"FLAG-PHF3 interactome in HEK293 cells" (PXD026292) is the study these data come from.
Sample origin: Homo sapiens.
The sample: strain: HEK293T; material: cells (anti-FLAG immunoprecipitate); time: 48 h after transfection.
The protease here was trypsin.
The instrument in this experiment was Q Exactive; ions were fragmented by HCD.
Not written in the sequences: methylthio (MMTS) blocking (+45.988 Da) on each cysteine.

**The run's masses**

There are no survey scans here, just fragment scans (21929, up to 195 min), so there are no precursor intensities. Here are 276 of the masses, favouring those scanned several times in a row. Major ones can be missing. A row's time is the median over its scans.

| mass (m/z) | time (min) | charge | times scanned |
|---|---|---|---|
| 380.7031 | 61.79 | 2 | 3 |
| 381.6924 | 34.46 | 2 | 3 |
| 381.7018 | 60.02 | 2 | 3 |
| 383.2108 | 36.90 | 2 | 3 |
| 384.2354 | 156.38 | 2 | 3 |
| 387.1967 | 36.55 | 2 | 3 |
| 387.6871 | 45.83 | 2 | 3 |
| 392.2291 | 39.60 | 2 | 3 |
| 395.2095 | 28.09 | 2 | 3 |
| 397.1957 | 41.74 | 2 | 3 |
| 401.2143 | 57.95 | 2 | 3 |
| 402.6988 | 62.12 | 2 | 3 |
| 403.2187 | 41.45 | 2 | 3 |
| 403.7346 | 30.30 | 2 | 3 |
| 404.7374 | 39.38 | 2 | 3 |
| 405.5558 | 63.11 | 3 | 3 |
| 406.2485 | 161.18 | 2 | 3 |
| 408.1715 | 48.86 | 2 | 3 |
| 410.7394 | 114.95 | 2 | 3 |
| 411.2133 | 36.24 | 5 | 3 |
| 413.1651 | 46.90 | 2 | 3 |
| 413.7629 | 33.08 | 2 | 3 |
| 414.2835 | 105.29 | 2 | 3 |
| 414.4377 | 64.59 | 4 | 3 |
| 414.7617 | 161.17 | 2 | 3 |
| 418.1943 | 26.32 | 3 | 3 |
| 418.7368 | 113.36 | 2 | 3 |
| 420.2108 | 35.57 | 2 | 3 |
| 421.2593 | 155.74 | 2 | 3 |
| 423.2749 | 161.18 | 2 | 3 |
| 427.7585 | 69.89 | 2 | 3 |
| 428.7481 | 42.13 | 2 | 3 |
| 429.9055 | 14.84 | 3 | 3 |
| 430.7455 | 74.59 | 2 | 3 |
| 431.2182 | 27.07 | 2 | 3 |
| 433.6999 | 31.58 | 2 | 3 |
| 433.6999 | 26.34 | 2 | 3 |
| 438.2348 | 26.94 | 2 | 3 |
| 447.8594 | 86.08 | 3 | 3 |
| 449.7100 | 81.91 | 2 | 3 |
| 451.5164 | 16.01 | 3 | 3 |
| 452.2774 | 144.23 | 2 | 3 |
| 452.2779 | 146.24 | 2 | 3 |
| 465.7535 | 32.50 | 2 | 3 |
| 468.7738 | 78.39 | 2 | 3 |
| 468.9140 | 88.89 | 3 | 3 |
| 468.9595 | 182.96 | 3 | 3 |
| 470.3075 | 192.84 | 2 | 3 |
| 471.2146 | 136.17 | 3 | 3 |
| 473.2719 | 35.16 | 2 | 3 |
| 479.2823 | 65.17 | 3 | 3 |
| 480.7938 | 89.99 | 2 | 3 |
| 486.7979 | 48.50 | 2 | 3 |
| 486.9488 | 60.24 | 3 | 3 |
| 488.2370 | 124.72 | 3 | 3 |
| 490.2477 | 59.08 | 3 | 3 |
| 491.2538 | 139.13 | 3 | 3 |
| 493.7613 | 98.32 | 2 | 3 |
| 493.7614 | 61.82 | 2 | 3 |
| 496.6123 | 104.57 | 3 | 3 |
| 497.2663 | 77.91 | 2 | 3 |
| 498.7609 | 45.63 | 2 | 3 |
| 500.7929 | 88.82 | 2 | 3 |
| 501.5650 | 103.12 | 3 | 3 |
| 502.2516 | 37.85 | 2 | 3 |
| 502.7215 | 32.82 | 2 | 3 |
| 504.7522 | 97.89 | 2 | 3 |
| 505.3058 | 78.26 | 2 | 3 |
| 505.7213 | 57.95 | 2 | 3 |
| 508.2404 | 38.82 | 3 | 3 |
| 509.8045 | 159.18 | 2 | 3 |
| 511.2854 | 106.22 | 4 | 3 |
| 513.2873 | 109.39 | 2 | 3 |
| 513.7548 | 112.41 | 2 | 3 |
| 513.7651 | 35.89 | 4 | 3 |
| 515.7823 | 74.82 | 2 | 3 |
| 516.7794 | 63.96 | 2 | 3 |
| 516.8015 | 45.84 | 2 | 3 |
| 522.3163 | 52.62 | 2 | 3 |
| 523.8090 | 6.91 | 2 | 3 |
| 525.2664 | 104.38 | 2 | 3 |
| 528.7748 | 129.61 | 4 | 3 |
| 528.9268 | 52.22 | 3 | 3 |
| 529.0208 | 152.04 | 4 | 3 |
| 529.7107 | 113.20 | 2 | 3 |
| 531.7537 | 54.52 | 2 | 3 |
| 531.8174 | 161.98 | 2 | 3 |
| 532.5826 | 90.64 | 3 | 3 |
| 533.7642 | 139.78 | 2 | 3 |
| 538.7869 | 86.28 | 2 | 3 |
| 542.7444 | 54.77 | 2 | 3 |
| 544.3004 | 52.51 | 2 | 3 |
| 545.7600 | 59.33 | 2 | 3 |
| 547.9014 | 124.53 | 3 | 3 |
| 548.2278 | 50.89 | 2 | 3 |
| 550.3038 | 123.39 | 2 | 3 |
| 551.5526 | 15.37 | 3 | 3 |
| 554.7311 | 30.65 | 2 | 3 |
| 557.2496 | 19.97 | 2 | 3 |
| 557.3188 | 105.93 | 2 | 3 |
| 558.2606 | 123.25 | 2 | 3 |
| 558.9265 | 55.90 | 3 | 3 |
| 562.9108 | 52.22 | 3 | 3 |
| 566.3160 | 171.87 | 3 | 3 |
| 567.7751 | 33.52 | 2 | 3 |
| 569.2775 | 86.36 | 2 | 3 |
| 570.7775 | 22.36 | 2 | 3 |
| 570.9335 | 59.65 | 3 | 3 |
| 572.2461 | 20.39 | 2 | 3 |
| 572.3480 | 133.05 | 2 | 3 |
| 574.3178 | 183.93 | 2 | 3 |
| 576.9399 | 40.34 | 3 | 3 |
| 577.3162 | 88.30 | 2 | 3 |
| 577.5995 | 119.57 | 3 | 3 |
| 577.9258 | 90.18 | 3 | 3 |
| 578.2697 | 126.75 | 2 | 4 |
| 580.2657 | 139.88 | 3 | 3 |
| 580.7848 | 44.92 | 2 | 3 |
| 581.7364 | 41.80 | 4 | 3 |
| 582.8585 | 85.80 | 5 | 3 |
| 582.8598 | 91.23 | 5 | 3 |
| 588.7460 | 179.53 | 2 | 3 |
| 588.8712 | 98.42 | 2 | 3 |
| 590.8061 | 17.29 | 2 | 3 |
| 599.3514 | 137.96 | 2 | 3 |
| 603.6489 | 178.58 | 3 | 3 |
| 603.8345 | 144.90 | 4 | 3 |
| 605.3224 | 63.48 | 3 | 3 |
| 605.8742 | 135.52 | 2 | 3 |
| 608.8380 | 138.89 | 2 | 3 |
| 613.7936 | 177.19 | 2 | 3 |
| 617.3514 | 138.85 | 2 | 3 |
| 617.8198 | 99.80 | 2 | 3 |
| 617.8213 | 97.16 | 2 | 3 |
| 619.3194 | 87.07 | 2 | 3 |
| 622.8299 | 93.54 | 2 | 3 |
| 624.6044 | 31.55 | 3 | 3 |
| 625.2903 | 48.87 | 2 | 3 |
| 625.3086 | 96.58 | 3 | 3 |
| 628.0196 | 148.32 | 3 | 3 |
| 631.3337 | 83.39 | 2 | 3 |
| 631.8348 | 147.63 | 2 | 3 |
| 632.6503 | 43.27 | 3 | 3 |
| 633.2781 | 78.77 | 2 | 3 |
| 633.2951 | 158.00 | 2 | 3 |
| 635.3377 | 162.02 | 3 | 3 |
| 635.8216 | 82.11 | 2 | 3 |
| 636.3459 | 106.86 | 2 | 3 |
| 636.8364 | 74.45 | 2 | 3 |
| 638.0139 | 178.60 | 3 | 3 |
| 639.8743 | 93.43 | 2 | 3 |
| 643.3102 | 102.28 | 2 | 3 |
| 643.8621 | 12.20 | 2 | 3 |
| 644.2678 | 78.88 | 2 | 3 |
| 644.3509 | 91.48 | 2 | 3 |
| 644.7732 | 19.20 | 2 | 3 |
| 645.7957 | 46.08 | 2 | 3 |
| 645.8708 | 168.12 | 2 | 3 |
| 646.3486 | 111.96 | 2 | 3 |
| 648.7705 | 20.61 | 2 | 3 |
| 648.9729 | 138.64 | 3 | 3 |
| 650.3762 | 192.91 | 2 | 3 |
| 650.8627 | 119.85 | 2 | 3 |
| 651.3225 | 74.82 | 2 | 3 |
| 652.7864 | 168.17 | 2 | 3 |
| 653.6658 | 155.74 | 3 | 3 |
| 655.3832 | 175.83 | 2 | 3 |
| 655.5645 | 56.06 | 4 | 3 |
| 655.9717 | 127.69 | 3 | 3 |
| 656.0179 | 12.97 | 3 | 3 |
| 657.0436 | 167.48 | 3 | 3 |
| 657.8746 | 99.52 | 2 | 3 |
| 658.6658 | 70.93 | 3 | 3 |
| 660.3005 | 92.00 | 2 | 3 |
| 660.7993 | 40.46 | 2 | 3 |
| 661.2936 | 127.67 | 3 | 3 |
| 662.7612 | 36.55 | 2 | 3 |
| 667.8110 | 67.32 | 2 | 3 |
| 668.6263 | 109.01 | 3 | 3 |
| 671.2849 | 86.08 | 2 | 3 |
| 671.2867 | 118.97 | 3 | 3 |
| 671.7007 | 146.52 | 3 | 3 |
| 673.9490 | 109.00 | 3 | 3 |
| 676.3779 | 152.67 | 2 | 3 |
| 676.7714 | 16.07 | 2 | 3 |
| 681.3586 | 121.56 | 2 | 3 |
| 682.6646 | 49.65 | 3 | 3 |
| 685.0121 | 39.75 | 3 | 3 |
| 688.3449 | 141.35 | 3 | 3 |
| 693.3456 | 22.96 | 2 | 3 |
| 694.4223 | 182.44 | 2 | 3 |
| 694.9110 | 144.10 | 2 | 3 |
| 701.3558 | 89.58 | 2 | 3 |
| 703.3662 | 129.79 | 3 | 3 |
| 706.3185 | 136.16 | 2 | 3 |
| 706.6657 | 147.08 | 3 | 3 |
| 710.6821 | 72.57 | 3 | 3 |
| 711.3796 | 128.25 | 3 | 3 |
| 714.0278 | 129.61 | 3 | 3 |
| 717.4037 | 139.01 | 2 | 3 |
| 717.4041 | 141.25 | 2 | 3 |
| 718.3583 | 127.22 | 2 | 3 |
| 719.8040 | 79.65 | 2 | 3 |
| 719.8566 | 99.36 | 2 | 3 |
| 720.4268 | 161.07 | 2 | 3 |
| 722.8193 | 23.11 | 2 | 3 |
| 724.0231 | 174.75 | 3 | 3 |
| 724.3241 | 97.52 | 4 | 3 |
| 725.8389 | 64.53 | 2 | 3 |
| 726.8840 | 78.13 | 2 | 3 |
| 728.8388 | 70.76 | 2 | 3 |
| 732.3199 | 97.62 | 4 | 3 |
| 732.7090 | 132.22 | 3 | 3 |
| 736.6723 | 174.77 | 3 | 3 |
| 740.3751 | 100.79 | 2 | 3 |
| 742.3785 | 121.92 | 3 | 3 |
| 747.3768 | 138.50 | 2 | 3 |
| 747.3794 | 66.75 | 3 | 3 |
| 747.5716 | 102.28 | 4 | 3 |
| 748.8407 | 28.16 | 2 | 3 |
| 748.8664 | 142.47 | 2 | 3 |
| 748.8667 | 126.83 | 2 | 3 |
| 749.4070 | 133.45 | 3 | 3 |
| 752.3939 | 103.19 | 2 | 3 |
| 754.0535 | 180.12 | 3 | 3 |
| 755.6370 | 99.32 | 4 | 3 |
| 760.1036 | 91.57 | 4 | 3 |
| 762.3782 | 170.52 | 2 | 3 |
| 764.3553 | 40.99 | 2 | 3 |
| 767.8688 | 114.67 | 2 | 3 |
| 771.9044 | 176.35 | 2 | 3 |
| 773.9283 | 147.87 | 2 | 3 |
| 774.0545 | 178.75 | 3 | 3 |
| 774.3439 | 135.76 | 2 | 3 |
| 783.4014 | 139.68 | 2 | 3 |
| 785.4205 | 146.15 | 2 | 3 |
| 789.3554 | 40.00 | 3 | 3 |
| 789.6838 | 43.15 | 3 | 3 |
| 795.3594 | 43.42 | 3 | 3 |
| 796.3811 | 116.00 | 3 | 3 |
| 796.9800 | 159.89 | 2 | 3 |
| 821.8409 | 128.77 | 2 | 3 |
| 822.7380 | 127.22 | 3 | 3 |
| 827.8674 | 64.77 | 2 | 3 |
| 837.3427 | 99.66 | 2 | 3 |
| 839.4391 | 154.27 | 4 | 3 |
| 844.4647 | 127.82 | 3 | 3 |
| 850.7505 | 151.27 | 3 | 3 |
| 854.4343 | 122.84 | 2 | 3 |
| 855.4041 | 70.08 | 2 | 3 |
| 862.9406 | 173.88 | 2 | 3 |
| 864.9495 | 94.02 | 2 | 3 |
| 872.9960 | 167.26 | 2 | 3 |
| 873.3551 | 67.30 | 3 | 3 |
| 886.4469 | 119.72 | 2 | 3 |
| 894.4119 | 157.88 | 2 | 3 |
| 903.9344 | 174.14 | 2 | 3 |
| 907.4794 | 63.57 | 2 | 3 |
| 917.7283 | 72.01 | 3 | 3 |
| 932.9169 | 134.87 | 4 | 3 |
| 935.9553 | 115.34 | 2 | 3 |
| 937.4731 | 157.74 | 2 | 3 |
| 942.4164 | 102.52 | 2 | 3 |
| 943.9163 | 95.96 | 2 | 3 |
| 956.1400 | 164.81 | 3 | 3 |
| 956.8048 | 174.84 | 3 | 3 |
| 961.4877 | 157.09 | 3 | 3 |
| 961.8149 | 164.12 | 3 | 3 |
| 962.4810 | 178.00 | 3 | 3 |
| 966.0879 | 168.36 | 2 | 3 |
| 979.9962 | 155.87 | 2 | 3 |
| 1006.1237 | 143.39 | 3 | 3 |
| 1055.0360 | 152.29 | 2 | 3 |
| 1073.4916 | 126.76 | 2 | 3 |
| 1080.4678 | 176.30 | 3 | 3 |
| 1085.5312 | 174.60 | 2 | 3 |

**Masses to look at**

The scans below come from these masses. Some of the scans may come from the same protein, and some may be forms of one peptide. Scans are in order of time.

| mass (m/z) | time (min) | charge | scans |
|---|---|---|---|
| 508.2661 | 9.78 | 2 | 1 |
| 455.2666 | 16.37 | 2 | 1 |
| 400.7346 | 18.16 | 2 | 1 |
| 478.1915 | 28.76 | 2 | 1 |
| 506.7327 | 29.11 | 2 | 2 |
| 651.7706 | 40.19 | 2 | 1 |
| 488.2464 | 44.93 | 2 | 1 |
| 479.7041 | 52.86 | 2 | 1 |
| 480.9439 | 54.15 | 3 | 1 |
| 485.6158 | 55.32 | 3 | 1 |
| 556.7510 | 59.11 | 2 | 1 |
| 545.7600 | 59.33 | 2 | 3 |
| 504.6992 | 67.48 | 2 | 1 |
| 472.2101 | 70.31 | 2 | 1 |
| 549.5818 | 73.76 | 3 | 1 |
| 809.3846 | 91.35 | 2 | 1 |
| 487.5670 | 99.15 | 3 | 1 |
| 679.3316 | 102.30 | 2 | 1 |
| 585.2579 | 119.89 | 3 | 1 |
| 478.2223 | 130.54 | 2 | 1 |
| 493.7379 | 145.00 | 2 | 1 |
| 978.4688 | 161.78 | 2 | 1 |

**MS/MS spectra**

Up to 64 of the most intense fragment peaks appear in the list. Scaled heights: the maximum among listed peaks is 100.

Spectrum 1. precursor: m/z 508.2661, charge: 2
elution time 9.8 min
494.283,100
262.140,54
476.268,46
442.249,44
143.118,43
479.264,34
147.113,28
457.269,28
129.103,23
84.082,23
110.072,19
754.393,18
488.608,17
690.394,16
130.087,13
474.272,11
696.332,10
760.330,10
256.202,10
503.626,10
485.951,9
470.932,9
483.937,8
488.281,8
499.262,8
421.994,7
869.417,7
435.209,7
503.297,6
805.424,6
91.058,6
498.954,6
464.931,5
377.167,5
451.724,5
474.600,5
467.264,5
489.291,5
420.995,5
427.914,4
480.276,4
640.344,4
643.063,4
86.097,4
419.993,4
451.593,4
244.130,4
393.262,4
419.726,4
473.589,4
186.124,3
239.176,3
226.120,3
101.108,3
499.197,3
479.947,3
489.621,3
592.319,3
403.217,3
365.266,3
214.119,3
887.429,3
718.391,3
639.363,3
Fragment assignments:
147.113  y1
262.140  y2
377.167  y3
760.330  y6
451.724  y7++
256.202  b2
393.262  b3
639.363  b5
754.393  b6
869.417  b7
435.209  b7++
129.103  y1-H2O
130.087  y1-NH3
244.130  y2-H2O
696.332  y6-CH4SO
419.726  y7-CH4SO++
239.176  b2-NH3
690.394  b6-CH4SO
805.424  b7-CH4SO
365.266  a3
476.268  parent-CH4SO++
499.262  parent-H2O++
499.197  internal HM[Oxidation]VD
84.082  immonium K-NH3
86.097  immonium L/I
101.108  immonium K
110.072  immonium H
Leading candidate: LK[Methyl]HM[Oxidation]VDDK
P(correct): 90%
Other candidates: none close
Protein: DNA-directed RNA polymerase II subunit RPB2 (POLR2B, P30876)

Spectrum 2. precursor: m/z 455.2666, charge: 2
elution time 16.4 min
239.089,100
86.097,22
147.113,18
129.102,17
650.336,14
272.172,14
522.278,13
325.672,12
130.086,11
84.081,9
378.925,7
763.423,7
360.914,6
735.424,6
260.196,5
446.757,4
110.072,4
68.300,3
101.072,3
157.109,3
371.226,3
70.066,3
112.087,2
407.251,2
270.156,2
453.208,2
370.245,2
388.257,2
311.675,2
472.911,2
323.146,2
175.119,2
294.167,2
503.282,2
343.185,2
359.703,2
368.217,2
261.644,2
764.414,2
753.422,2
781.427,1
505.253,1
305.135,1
Fragment assignments:
147.113  y1
260.196  y2
388.257  y3
503.282  y4
753.422  y6
294.167  b2
407.251  b3
522.278  b4
261.644  b4++
650.336  b5
325.672  b5++
763.423  b6
129.102  y1-H2O
130.086  y1-NH3
370.245  y3-H2O
371.226  y3-NH3
505.253  b4-NH3
735.424  a6
446.757  parent-NH3++
84.081  immonium K-NH3
86.097  immonium L/I
101.072  immonium Q
110.072  immonium H
112.087  immonium R-NH3
Leading candidate: RHIDQLK
P(correct): 99%
Other candidates: none close
Protein: DNA-directed RNA polymerase II subunit RPB2 (POLR2B, P30876)

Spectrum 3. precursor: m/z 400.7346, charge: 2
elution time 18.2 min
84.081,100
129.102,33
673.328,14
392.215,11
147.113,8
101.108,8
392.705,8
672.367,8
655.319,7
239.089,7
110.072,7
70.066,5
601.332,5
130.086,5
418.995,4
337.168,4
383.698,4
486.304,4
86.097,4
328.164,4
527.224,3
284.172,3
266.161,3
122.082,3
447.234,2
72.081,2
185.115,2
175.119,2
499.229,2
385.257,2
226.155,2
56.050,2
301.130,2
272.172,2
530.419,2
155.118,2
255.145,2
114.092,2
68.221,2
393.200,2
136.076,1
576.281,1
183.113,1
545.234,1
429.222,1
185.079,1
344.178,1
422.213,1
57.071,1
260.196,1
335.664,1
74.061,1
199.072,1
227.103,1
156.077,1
Fragment assignments:
175.119  y1
272.172  y2
385.257  y3
486.304  y4
601.332  y5
672.367  y6
255.145  y2-NH3
183.113  b2-NH3
101.108  a1
70.066  immonium P
74.061  immonium T
84.081  immonium K-NH3
86.097  immonium L/I
Leading candidate: KADTLPR
P(correct): 99%
Other candidates: none close
Protein: Latent-transforming growth factor beta-binding protein 1 (LTBP1, Q14766)

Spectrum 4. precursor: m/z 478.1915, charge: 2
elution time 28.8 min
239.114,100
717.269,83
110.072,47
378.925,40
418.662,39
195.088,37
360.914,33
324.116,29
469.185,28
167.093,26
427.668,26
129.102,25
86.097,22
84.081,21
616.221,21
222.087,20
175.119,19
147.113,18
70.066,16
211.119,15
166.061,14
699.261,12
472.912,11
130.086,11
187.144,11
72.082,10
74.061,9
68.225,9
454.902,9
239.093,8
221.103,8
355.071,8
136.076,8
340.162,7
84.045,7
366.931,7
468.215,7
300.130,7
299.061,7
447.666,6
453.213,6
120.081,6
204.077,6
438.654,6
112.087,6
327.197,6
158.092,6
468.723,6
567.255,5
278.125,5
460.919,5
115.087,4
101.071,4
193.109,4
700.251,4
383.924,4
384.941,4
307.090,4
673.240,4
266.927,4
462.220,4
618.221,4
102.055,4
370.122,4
Fragment assignments:
175.119  y1
324.116  y2
616.221  y4
717.269  y5
427.668  y6++
239.114  b2
340.162  b3
158.092  y1-NH3
307.090  y2-NH3
699.261  y5-H2O
418.662  y6-H2O++
221.103  b2-H2O
74.061  a1
211.119  a2
469.185  parent-H2O++
84.045  immonium E-H2O
102.055  immonium E
110.072  immonium H
112.087  immonium R-NH3
136.076  immonium Y
Leading candidate: THTYECR
P(correct): 99%
Other candidates: none close
Protein: DNA-directed RNA polymerase II subunit RPB2 (POLR2B, P30876)

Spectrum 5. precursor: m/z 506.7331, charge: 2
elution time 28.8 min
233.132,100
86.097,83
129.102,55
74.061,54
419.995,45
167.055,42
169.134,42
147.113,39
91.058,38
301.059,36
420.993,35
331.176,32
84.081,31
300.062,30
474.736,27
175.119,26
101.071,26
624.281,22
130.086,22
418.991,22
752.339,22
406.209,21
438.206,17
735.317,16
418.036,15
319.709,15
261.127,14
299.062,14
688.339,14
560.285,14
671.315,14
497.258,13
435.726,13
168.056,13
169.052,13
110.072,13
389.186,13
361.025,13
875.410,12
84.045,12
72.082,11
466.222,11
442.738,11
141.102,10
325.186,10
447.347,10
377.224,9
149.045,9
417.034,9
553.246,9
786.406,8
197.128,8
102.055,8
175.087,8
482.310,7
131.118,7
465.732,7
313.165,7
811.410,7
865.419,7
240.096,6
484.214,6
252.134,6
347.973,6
Fragment assignments:
147.113  y1
553.246  y4
624.281  y5
752.339  y6
865.419  y7
261.127  b2
389.186  b3
129.102  y1-H2O
130.086  y1-NH3
735.317  y6-NH3
197.128  b2-CH4SO
325.186  b3-CH4SO
233.132  a2
474.736  parent-CH4SO++
84.045  immonium Q-NH3
84.081  immonium K-NH3
86.097  immonium L/I
101.071  immonium Q
Leading candidate: M[Oxidation]LQAMGW[Dioxidation]K
P(correct): 45%
Other candidates: M[Oxidation]LQAM[Dioxidation]GWK, probability 45%
Protein: RNA-binding protein 10 (RBM10, P98175)

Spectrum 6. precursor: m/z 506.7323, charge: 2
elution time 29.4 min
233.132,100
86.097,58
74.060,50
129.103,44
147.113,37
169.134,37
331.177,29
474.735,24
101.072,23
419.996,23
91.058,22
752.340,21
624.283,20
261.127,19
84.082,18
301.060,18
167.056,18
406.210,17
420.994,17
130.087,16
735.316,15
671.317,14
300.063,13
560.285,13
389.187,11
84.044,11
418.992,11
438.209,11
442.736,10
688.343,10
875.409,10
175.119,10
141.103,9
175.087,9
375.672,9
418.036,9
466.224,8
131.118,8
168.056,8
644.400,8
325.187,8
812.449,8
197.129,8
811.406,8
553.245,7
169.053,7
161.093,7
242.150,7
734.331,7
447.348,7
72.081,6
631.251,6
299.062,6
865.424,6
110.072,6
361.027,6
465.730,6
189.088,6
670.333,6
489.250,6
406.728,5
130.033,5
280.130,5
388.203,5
Fragment assignments:
147.113  y1
553.245  y4
624.283  y5
752.340  y6
865.424  y7
261.127  b2
389.187  b3
129.103  y1-H2O
130.087  y1-NH3
735.316  y6-NH3
197.129  b2-CH4SO
325.187  b3-CH4SO
233.132  a2
474.735  parent-CH4SO++
84.044  immonium Q-NH3
84.082  immonium K-NH3
86.097  immonium L/I
101.072  immonium Q
Leading candidate: M[Oxidation]LQAMGW[Dioxidation]K
P(correct): 55%
Other candidates: M[Oxidation]LQAM[Dioxidation]GWK, probability 35%
Protein: RNA-binding protein 10 (RBM10, P98175)

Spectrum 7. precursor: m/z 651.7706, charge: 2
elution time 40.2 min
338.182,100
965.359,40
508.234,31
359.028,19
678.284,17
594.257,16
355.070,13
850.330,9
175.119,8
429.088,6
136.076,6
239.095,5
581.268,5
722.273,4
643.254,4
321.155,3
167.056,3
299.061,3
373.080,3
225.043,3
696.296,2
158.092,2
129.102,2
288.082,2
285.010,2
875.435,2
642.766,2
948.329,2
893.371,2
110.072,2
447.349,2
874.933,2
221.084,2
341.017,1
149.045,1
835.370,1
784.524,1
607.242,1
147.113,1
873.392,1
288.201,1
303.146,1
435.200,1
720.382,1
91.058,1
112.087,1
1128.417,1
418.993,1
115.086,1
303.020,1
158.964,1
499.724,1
Fragment assignments:
175.119  y1
338.182  y2
581.268  y4
696.296  y5
508.234  y7++
594.257  y9++
288.082  b3
607.242  b5
722.273  b6
850.330  b7
965.359  b8
1128.417  b9
158.092  y1-NH3
321.155  y2-NH3
435.200  y3-H2O
678.284  y5-H2O
835.370  y6-NH3
499.724  y7-NH3++
948.329  b8-NH3
642.766  parent-H2O++
643.254  parent-NH3++
112.087  immonium R-NH3
136.076  immonium Y
Leading candidate: DGDYRDQDYR
P(correct): 99%
Other candidates: none close
Protein: RNA-binding protein 10 (RBM10, P98175)

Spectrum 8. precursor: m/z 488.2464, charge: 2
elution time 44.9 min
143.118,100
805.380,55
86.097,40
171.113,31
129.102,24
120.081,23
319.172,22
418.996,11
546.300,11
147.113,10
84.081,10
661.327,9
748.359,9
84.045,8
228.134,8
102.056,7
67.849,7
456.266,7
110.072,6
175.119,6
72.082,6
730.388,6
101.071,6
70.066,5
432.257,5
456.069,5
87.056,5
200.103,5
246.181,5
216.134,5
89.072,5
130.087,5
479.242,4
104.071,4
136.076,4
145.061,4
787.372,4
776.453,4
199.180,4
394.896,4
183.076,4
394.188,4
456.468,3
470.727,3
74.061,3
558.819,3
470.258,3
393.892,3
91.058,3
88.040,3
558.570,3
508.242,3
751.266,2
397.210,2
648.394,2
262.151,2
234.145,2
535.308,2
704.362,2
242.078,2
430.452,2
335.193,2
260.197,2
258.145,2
Fragment assignments:
175.119  y1
262.151  y2
319.172  y3
432.257  y4
546.300  y5
661.327  y6
748.359  y7
805.380  y8
171.113  b2
228.134  b3
787.372  y8-H2O
394.188  y8-H2O++
143.118  a2
479.242  parent-H2O++
145.061  internal GS
258.145  internal LGS
86.097  immonium L/I
87.056  immonium N
88.040  immonium D
Leading candidate: GLGSDNIGSR
P(correct): 99%
Other candidates: none close
Protein: RNA-binding protein 10 (RBM10, P98175)

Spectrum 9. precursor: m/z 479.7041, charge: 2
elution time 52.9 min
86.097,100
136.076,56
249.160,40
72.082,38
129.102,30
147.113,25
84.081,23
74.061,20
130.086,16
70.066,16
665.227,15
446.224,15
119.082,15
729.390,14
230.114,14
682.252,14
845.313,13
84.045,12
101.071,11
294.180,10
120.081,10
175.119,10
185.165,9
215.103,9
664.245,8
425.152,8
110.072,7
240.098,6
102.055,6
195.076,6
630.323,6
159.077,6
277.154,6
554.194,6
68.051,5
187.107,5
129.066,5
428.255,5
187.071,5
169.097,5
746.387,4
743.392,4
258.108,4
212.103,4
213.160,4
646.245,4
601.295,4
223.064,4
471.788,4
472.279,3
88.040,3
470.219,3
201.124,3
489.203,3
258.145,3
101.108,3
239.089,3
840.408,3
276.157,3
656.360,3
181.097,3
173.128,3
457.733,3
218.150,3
Fragment assignments:
147.113  y1
276.157  y2
425.152  y3
554.194  y4
682.252  y5
845.313  y6
277.154  b2
129.102  y1-H2O
130.086  y1-NH3
258.145  y2-H2O
664.245  y5-H2O
665.227  y5-NH3
249.160  a2
230.114  internal QE-CO
240.098  internal QE-H2O
258.108  internal QE
84.045  immonium E-H2O
84.081  immonium K-NH3
86.097  immonium L/I
101.071  immonium Q
101.108  immonium K
102.055  immonium E
136.076  immonium Y
Leading candidate: LYQECEK
P(correct): 99%
Other candidates: none close
Protein: Heat shock protein 105 kDa (HSPH1, Q92598) (or a close relative)

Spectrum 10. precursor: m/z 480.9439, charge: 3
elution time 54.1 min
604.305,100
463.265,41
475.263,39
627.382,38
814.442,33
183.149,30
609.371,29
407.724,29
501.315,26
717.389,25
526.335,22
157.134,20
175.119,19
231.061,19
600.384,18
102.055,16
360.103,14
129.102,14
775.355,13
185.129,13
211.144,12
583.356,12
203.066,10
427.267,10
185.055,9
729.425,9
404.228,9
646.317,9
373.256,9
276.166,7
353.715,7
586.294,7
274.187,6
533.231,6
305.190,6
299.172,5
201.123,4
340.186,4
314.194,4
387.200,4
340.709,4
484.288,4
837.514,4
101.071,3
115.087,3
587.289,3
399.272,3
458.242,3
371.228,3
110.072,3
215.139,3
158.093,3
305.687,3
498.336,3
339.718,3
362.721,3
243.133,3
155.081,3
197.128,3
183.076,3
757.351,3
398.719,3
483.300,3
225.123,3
Fragment assignments:
175.119  y1
276.166  y2
404.228  y3
475.263  y4
604.305  y5
717.389  y6
814.442  y7
407.724  y7++
427.267  b4
526.335  b5
627.382  b6
314.194  b6++
362.721  b7++
837.514  b8
158.093  y1-NH3
387.200  y3-NH3
586.294  y5-H2O
398.719  y7-H2O++
609.371  b6-H2O
305.190  b6-H2O++
353.715  b7-H2O++
399.272  a4
498.336  a5
183.149  internal PI-CO
201.123  internal VT
211.144  internal PI
215.139  internal IE-CO
225.123  internal IE-H2O
243.133  internal IE
299.172  internal QGI
340.186  internal PIE
371.228  internal GIVT
101.071  immonium Q
102.055  immonium E
Leading candidate: KQGIVTPIEAQTR
P(correct): 99%
Other candidates: none close
Protein: RNA-binding protein 10 (RBM10, P98175)

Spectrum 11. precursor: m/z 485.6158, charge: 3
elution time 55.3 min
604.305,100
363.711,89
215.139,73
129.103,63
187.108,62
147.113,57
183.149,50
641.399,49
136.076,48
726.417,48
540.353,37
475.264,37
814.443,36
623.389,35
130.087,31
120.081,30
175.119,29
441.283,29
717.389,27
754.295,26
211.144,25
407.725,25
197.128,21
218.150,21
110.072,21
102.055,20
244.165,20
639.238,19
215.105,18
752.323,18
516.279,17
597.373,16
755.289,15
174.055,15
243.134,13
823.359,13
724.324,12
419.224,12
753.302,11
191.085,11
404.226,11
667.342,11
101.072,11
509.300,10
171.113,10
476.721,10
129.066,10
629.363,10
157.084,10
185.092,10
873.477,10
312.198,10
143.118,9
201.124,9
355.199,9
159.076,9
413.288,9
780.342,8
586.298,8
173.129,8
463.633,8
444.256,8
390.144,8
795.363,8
Compared with scan 10, this peptide measures about 14.02 Da heavier. Shared peaks include scan 10's y1, y3, y4, y5, y6, y7 and y7++. Shifted by that mass: that scan's b4 to 441.283, b5 to 540.353, b6 to 641.399.
Fragment assignments:
175.119  y1
404.226  y3
475.264  y4
604.305  y5
717.389  y6
814.443  y7
407.725  y7++
441.283  b4
540.353  b5
641.399  b6
586.298  y5-H2O
623.389  b6-H2O
312.198  b6-H2O++
413.288  a4
101.072  immonium Q
102.055  immonium E
Leading candidate: K[Methyl]QGIVTPIEAQTR
P(correct): 65%
Other candidates: none close
Protein: RNA-binding protein 10 (RBM10, P98175), if the peptide is right

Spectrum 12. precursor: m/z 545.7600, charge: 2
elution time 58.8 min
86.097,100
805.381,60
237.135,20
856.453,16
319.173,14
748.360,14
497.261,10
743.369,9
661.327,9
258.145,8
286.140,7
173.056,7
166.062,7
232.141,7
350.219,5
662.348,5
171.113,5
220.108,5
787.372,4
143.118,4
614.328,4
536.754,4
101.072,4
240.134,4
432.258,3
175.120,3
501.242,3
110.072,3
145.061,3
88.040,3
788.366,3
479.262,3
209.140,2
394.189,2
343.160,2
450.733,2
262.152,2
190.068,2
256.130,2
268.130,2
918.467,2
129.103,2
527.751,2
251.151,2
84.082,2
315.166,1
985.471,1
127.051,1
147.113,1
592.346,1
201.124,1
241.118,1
Compared with scan 8, this peptide measures about 115.03 Da heavier. Shared peaks include that scan's y1, y2, y3, y4, y6, y7 and y8. Shifted by that mass: scan 8's b2 to 286.140 (b3 here), b3 to 343.160 (b4 here).
Fragment assignments:
175.120  y1
262.152  y2
319.173  y3
432.258  y4
661.327  y6
748.360  y7
805.381  y8
918.467  y9
173.056  b2
286.140  b3
343.160  b4
787.372  y8-H2O
394.189  y8-H2O++
450.733  y9-H2O++
268.130  b3-H2O
88.040  a1
145.061  a2
258.145  a3
315.166  a4
536.754  parent-H2O++
143.118  internal GL-CO
171.113  internal GL
86.097  immonium L/I
Leading candidate: DGLGSDNIGSR
P(correct): 99%
Other candidates: none close
Protein: RNA-binding protein 10 (RBM10, P98175)

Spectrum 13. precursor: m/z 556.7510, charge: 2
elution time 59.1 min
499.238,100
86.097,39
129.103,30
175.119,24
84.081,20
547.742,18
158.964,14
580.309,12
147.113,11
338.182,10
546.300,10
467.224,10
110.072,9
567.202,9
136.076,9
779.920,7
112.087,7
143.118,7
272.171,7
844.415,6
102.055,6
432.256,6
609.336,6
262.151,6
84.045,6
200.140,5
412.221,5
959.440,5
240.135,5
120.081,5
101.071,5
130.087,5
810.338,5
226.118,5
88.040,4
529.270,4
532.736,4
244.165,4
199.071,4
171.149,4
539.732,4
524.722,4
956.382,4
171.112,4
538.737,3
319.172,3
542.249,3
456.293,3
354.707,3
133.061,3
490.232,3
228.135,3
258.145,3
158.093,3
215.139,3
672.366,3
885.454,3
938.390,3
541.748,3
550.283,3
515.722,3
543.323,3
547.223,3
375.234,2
Against scan 12, the neutral mass is about 21.98 Da heavier. Shared peaks include scan 12's y1, y2, y3 and y4.
Fragment assignments:
175.119  y1
262.151  y2
319.172  y3
432.256  y4
546.300  y5
499.238  y10++
567.202  b6
938.390  b10
158.093  y1-NH3
529.270  y5-NH3
810.338  y8-NH3
490.232  y10-H2O++
88.040  a1
258.145  a3
547.742  parent-H2O++
143.118  internal GL-CO
171.112  internal GL
200.140  internal NI-CO
228.135  internal NI
86.097  immonium L/I
112.087  immonium R-NH3
Leading candidate: DGLGSDNIGSR with a sodium ion in place of a proton (+21.982 Da); the site is not settled
P(correct): 90%
Other candidates: none close
Protein: RNA-binding protein 10 (RBM10, P98175)

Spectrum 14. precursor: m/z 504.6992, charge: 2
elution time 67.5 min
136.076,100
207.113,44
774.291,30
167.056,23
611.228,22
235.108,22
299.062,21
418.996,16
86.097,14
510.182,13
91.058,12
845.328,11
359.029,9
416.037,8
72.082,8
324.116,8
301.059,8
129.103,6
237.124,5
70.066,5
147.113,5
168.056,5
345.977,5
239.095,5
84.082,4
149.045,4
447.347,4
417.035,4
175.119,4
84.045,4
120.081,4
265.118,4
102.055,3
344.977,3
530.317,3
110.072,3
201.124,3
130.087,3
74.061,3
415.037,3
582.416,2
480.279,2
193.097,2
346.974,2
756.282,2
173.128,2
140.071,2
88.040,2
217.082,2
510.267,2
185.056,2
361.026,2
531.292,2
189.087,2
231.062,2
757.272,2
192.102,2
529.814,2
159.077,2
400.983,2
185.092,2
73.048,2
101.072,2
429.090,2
Fragment assignments:
175.119  y1
324.116  y2
510.182  y4
611.228  y5
774.291  y6
845.328  y7
235.108  b2
756.282  y6-H2O
757.272  y6-NH3
207.113  a2
159.077  internal TG
237.124  internal YT-CO
265.118  internal YT
74.061  immonium T
84.045  immonium E-H2O
102.055  immonium E
136.076  immonium Y
Leading candidate: YAYTGECR
P(correct): 99%
Other candidates: none close
Protein: DNA-directed RNA polymerase II subunit RPB2 (POLR2B, P30876)

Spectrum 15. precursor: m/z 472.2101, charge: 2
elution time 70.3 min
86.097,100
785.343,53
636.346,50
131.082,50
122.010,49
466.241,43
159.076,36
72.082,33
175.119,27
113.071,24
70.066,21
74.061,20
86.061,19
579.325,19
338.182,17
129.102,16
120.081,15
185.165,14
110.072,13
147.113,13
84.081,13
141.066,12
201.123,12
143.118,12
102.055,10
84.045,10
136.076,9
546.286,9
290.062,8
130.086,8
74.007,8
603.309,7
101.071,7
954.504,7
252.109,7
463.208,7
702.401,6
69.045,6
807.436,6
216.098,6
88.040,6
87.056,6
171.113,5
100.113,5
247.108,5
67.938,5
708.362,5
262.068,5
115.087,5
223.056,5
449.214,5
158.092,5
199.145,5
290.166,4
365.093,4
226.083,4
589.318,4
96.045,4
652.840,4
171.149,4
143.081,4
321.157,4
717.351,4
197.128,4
Fragment assignments:
175.119  y1
338.182  y2
466.241  y3
579.325  y4
290.166  y4++
636.346  y5
785.343  y6
159.076  b2
365.093  b4
158.092  y1-NH3
321.157  y2-NH3
449.214  y3-NH3
141.066  b2-H2O
290.062  b3-H2O
131.082  a2
463.208  parent-H2O++
143.118  internal GI-CO
171.113  internal GI
74.061  immonium T
84.045  immonium Q-NH3
86.097  immonium L/I
101.071  immonium Q
136.076  immonium Y
Leading candidate: GTCGIQYR
P(correct): 99%
Other candidates: none close
Protein: DNA-directed RNA polymerase II subunit RPB2 (POLR2B, P30876)

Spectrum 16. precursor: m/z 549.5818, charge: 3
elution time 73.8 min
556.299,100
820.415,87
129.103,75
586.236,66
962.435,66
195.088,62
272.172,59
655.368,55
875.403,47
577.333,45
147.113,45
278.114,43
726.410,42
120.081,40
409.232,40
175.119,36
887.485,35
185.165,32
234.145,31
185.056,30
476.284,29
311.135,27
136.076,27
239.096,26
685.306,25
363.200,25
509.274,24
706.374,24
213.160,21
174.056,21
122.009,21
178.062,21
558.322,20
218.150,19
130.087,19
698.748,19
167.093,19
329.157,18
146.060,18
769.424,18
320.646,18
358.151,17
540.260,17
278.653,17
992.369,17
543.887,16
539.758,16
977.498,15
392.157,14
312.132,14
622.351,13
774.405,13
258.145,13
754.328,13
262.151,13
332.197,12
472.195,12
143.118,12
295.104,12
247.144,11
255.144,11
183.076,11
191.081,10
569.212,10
Fragment assignments:
175.119  y1
272.172  y2
409.232  y3
556.299  y4
278.653  y4++
655.368  y5
726.410  y6
875.403  y7
962.435  y8
195.088  b2
358.151  b3
472.195  b4
586.236  b5
685.306  b6
992.369  b9
255.144  y2-NH3
569.212  b5-NH3
754.328  b7-H2O
167.093  a2
247.144  internal VF
278.114  internal YN
392.157  internal YNN
120.081  immonium F
136.076  immonium Y
Leading candidate: GHYNNVSCAVFHPR
P(correct): 99%
Other candidates: none close
Protein: Coatomer subunit alpha (COPA, P53621)

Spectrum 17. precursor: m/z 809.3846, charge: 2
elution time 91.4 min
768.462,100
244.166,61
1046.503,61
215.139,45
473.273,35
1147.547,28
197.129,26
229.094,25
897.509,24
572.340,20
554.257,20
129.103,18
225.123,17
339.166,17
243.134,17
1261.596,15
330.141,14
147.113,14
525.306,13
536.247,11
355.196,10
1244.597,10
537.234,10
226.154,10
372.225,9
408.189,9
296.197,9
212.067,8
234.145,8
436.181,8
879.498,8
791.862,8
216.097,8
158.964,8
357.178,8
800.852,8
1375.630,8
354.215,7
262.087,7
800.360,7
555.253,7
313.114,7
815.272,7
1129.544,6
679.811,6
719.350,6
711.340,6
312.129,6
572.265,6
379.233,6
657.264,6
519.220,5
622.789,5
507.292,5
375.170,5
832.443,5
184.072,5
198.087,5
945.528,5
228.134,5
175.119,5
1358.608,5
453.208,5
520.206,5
Fragment assignments:
147.113  y1
244.166  y2
372.225  y3
473.273  y4
572.340  y5
768.462  y7
897.509  y8
1046.503  y9
1147.547  y10
1261.596  y11
1375.630  y12
243.134  b2
357.178  b3
572.265  b5
129.103  y1-H2O
226.154  y2-H2O
354.215  y3-H2O
355.196  y3-NH3
879.498  y8-H2O
1129.544  y10-H2O
622.789  y11-NH3++
1358.608  y12-NH3
679.811  y12-NH3++
225.123  b2-H2O
339.166  b3-H2O
453.208  b4-H2O
554.257  b5-H2O
215.139  a2
197.129  internal PV
198.087  internal NT-H2O
216.097  internal NT
228.134  internal LN
229.094  internal NN
296.197  internal PVV
312.129  internal NNT-H2O
330.141  internal NNT
525.306  internal PVVTQ
Leading candidate: ELNNTCEPVVTQPK
P(correct): 99%
Other candidates: none close
Protein: Heat shock protein 105 kDa (HSPH1, Q92598)

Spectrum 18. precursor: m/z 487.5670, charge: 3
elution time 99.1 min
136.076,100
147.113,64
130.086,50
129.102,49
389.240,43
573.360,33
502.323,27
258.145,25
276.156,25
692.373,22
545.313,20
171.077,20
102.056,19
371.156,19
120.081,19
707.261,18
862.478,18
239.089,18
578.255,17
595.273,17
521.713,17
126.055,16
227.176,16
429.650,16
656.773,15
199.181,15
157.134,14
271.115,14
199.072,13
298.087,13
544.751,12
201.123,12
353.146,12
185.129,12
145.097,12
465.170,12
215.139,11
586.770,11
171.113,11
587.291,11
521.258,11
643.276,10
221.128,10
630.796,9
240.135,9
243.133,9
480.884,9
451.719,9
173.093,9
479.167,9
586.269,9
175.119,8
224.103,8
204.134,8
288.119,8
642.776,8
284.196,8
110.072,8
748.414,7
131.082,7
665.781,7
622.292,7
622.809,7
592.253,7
Fragment assignments:
147.113  y1
276.156  y2
389.240  y3
502.323  y4
573.360  y5
587.291  y11++
622.809  y12++
288.119  b3
129.102  y1-H2O
130.086  y1-NH3
258.145  y2-H2O
199.072  b2-H2O
371.156  b4-H2O
707.261  b8-H2O
102.056  a1
145.097  internal AT-CO
157.134  internal AI-CO
173.093  internal AT
185.129  internal AI
199.181  internal IL-CO
215.139  internal LE-CO
227.176  internal IL
243.133  internal LE
136.076  immonium Y
Leading candidate: ESATADAGYAILEK with a sodium ion in place of a proton (+21.982 Da); the site is not settled
P(correct): 90%
Other candidates: none close
Protein: RNA-binding protein 10 (RBM10, P98175)

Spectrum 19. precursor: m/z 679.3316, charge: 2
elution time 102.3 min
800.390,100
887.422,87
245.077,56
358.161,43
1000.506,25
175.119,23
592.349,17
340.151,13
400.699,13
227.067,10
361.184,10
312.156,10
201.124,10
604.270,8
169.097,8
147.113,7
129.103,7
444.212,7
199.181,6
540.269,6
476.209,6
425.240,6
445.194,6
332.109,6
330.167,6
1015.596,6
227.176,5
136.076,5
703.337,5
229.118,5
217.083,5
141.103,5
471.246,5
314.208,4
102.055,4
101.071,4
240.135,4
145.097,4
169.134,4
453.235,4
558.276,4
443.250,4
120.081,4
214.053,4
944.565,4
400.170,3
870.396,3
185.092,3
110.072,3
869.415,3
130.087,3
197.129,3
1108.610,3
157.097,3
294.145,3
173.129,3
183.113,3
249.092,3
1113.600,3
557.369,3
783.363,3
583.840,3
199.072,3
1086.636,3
Fragment assignments:
175.119  y1
361.184  y3
476.209  y4
604.270  y5
703.337  y6
800.390  y7
400.699  y7++
887.422  y8
444.212  y8++
1000.506  y9
1113.600  y10
245.077  b2
358.161  b3
471.246  b4
558.276  b5
783.363  y7-NH3
869.415  y8-H2O
870.396  y8-NH3
227.067  b2-H2O
340.151  b3-H2O
453.235  b4-H2O
540.269  b5-H2O
102.055  a1
217.083  a2
330.167  a3
443.250  a4
157.097  internal SP-CO
169.134  internal PV-CO
173.129  internal LS-CO
183.113  internal LS-H2O
185.092  internal SP
197.129  internal PV
199.181  internal LL-CO
201.124  internal LS
227.176  internal LL
229.118  internal DL
314.208  internal LLS
101.071  immonium Q
Leading candidate: EDLLSPVQDADR
P(correct): 99%
Other candidates: none close
Protein: SLIT and NTRK-like protein 5 (SLITRK5, O94991)

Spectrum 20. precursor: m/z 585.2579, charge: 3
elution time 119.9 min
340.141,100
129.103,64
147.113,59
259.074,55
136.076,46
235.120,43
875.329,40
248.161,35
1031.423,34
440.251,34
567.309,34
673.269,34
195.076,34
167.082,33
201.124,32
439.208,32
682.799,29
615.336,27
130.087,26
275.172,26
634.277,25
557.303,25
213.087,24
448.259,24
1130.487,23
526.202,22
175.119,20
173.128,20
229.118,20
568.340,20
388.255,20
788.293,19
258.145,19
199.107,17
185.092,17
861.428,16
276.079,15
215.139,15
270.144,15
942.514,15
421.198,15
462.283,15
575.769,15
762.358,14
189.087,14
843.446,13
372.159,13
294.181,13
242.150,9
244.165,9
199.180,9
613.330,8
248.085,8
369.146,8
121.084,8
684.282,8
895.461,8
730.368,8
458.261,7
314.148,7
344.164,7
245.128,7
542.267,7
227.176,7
Fragment assignments:
147.113  y1
248.161  y2
526.202  y4
673.269  y5
788.293  y6
875.329  y7
1031.423  y9
1130.487  y10
634.277  y11++
682.799  y12++
129.103  y1-H2O
130.087  y1-NH3
213.087  b2-CH4SO
259.074  b2-H2O
372.159  b3-H2O
762.358  b7-H2O
861.428  b8-H2O
Leading candidate: EM[Oxidation]LPHVGVSDFCETK
P(correct): 99%
Other candidates: none close
Protein: DNA-directed RNA polymerase II subunit RPB2 (POLR2B, P30876)

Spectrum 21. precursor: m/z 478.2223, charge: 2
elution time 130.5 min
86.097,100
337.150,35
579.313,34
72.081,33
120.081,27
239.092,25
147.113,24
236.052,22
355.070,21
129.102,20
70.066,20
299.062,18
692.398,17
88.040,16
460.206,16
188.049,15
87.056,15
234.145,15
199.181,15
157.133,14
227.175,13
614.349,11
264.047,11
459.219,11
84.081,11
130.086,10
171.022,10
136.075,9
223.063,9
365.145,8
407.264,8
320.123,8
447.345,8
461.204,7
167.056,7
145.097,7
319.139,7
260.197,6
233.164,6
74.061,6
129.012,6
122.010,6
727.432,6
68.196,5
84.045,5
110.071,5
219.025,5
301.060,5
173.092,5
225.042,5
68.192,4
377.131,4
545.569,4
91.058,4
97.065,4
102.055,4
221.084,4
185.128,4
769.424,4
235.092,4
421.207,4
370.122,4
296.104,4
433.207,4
Fragment assignments:
147.113  y1
260.197  y2
407.264  y3
579.313  y5
692.398  y6
264.047  b2
377.131  b3
129.102  y1-H2O
130.086  y1-NH3
87.056  a1
236.052  a2
320.123  internal GDF
433.207  internal IGDF
84.081  immonium K-NH3
86.097  immonium L/I
88.040  immonium D
120.081  immonium F
Leading candidate: NCIGDFLK
P(correct): 99%
Other candidates: none close
Protein: Cullin-associated NEDD8-dissociated protein 1 (CAND1, Q86VP6)

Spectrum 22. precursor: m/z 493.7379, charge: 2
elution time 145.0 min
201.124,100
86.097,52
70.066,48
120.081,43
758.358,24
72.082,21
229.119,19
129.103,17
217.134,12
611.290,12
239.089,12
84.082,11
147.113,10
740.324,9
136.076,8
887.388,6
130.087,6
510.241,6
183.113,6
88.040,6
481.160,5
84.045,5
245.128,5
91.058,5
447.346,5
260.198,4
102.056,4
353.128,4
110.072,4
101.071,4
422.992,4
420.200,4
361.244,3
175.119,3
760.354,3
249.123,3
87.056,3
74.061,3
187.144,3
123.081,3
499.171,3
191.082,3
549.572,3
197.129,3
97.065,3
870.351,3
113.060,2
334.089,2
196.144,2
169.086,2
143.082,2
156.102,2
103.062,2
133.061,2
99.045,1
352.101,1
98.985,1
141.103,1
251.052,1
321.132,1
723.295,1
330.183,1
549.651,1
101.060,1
Fragment assignments:
147.113  y1
260.198  y2
361.244  y3
510.241  y4
611.290  y5
758.358  y6
229.119  b2
129.103  y1-H2O
130.087  y1-NH3
88.040  a1
201.124  a2
249.123  internal FT
251.052  internal TC
334.089  internal TCT-H2O
352.101  internal TCT
499.171  internal FTCT
74.061  immonium T
84.082  immonium K-NH3
86.097  immonium L/I
120.081  immonium F
Leading candidate: DLFTCTIK
P(correct): 99%
Other candidates: none close
Protein: Cullin-associated NEDD8-dissociated protein 1 (CAND1, Q86VP6)

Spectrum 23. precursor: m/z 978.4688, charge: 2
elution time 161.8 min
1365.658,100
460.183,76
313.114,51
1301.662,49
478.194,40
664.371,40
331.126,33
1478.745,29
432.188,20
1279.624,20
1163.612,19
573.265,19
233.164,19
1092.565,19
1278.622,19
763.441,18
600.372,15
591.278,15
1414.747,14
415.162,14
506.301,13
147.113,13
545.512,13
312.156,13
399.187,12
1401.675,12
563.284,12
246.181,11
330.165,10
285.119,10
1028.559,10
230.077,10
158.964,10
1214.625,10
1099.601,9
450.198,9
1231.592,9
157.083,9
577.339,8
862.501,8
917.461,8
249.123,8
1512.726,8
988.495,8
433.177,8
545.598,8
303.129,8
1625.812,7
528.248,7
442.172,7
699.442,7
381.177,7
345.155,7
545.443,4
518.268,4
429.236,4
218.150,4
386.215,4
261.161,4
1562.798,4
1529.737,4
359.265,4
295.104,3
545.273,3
Fragment assignments:
147.113  y1
246.181  y2
359.265  y3
506.301  y4
577.339  y5
664.371  y6
763.441  y7
862.501  y8
1092.565  y10
1278.622  y12
1365.658  y13
1478.745  y14
1625.812  y15
230.077  b3
331.126  b4
478.194  b5
591.278  b6
600.372  y6-CH4SO
699.442  y7-CH4SO
1028.559  y10-CH4SO
1099.601  y11-CH4SO
1214.625  y12-CH4SO
1301.662  y13-CH4SO
1414.747  y14-CH4SO
313.114  b4-H2O
460.183  b5-H2O
573.265  b6-H2O
303.129  a4
450.198  a5
563.284  a6
233.164  internal FI-CO
249.123  internal TF
261.161  internal FI
1279.624  y12 M+1
Leading candidate: DGGTFISDADDVVSAM[Oxidation]IVK
P(correct): 99%
Other candidates: none close
Protein: Protein IWS1 homolog (IWS1, Q96ST2)

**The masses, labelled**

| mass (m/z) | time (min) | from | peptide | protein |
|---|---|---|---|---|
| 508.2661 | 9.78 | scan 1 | LK[Methyl]HM[Oxidation]VDDK | POLR2B |
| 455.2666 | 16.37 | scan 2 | RHIDQLK | POLR2B |
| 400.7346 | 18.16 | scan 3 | KADTLPR | LTBP1 |
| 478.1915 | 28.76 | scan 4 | THTYECR | POLR2B |
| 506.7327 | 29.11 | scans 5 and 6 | M[Oxidation]LQAMGW[Dioxidation]K (site uncertain) | RBM10 |
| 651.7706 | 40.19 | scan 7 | DGDYRDQDYR | RBM10 |
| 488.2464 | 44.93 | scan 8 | GLGSDNIGSR | RBM10 |
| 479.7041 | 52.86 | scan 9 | LYQECEK | HSPH1 (or a close relative) |
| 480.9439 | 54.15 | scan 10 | KQGIVTPIEAQTR | RBM10 |
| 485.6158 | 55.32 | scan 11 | K[Methyl]QGIVTPIEAQTR (uncertain) | RBM10, if the peptide is right |
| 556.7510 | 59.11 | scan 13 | DGLGSDNIGSR, carrying a sodium ion in place of a proton (+21.982 Da) at an undetermined site | RBM10 |
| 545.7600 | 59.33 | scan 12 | DGLGSDNIGSR | RBM10 |
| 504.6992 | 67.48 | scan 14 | YAYTGECR | POLR2B |
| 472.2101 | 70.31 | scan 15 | GTCGIQYR | POLR2B |
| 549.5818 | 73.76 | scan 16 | GHYNNVSCAVFHPR | COPA |
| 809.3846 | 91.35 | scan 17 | ELNNTCEPVVTQPK | HSPH1 |
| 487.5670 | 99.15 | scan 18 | ESATADAGYAILEK + a sodium ion in place of a proton (+21.982 Da) (site open) | RBM10 |
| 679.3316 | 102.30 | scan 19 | EDLLSPVQDADR | SLITRK5 |
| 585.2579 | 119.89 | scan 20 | EM[Oxidation]LPHVGVSDFCETK | POLR2B |
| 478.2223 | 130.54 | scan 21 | NCIGDFLK | CAND1 |
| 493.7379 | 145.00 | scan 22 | DLFTCTIK | CAND1 |
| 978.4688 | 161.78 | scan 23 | DGGTFISDADDVVSAM[Oxidation]IVK | IWS1 |

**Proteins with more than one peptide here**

- Scans 1, 2, 4, 14, 15 and 20: 6 peptides of DNA-directed RNA polymerase II subunit RPB2 (POLR2B, P30876). These scans cover residues 215-222, 346-360, 638-644, 943-950, 1051-1058 and 1132-1138 of its 1174 residues.
- Scans 5, 6, 7, 8, 10, 12, 13 and 18: 6 peptides of RNA-binding protein 10 (RBM10, P98175). These scans cover residues 99-108, 686-699, 854-872 and 881-893 of its 930 residues. Scan 11 may belong here too.
- Scans 9 and 17: 2 peptides of Heat shock protein 105 kDa (HSPH1, Q92598). These scans cover residues 266-272 and 791-804 of its 858 residues. 1 of the peptides could also come from a close relative.
- Scans 21 and 22: 2 peptides of Cullin-associated NEDD8-dissociated protein 1 (CAND1, Q86VP6). These scans cover residues 567-574 and 1006-1013 of its 1230 residues.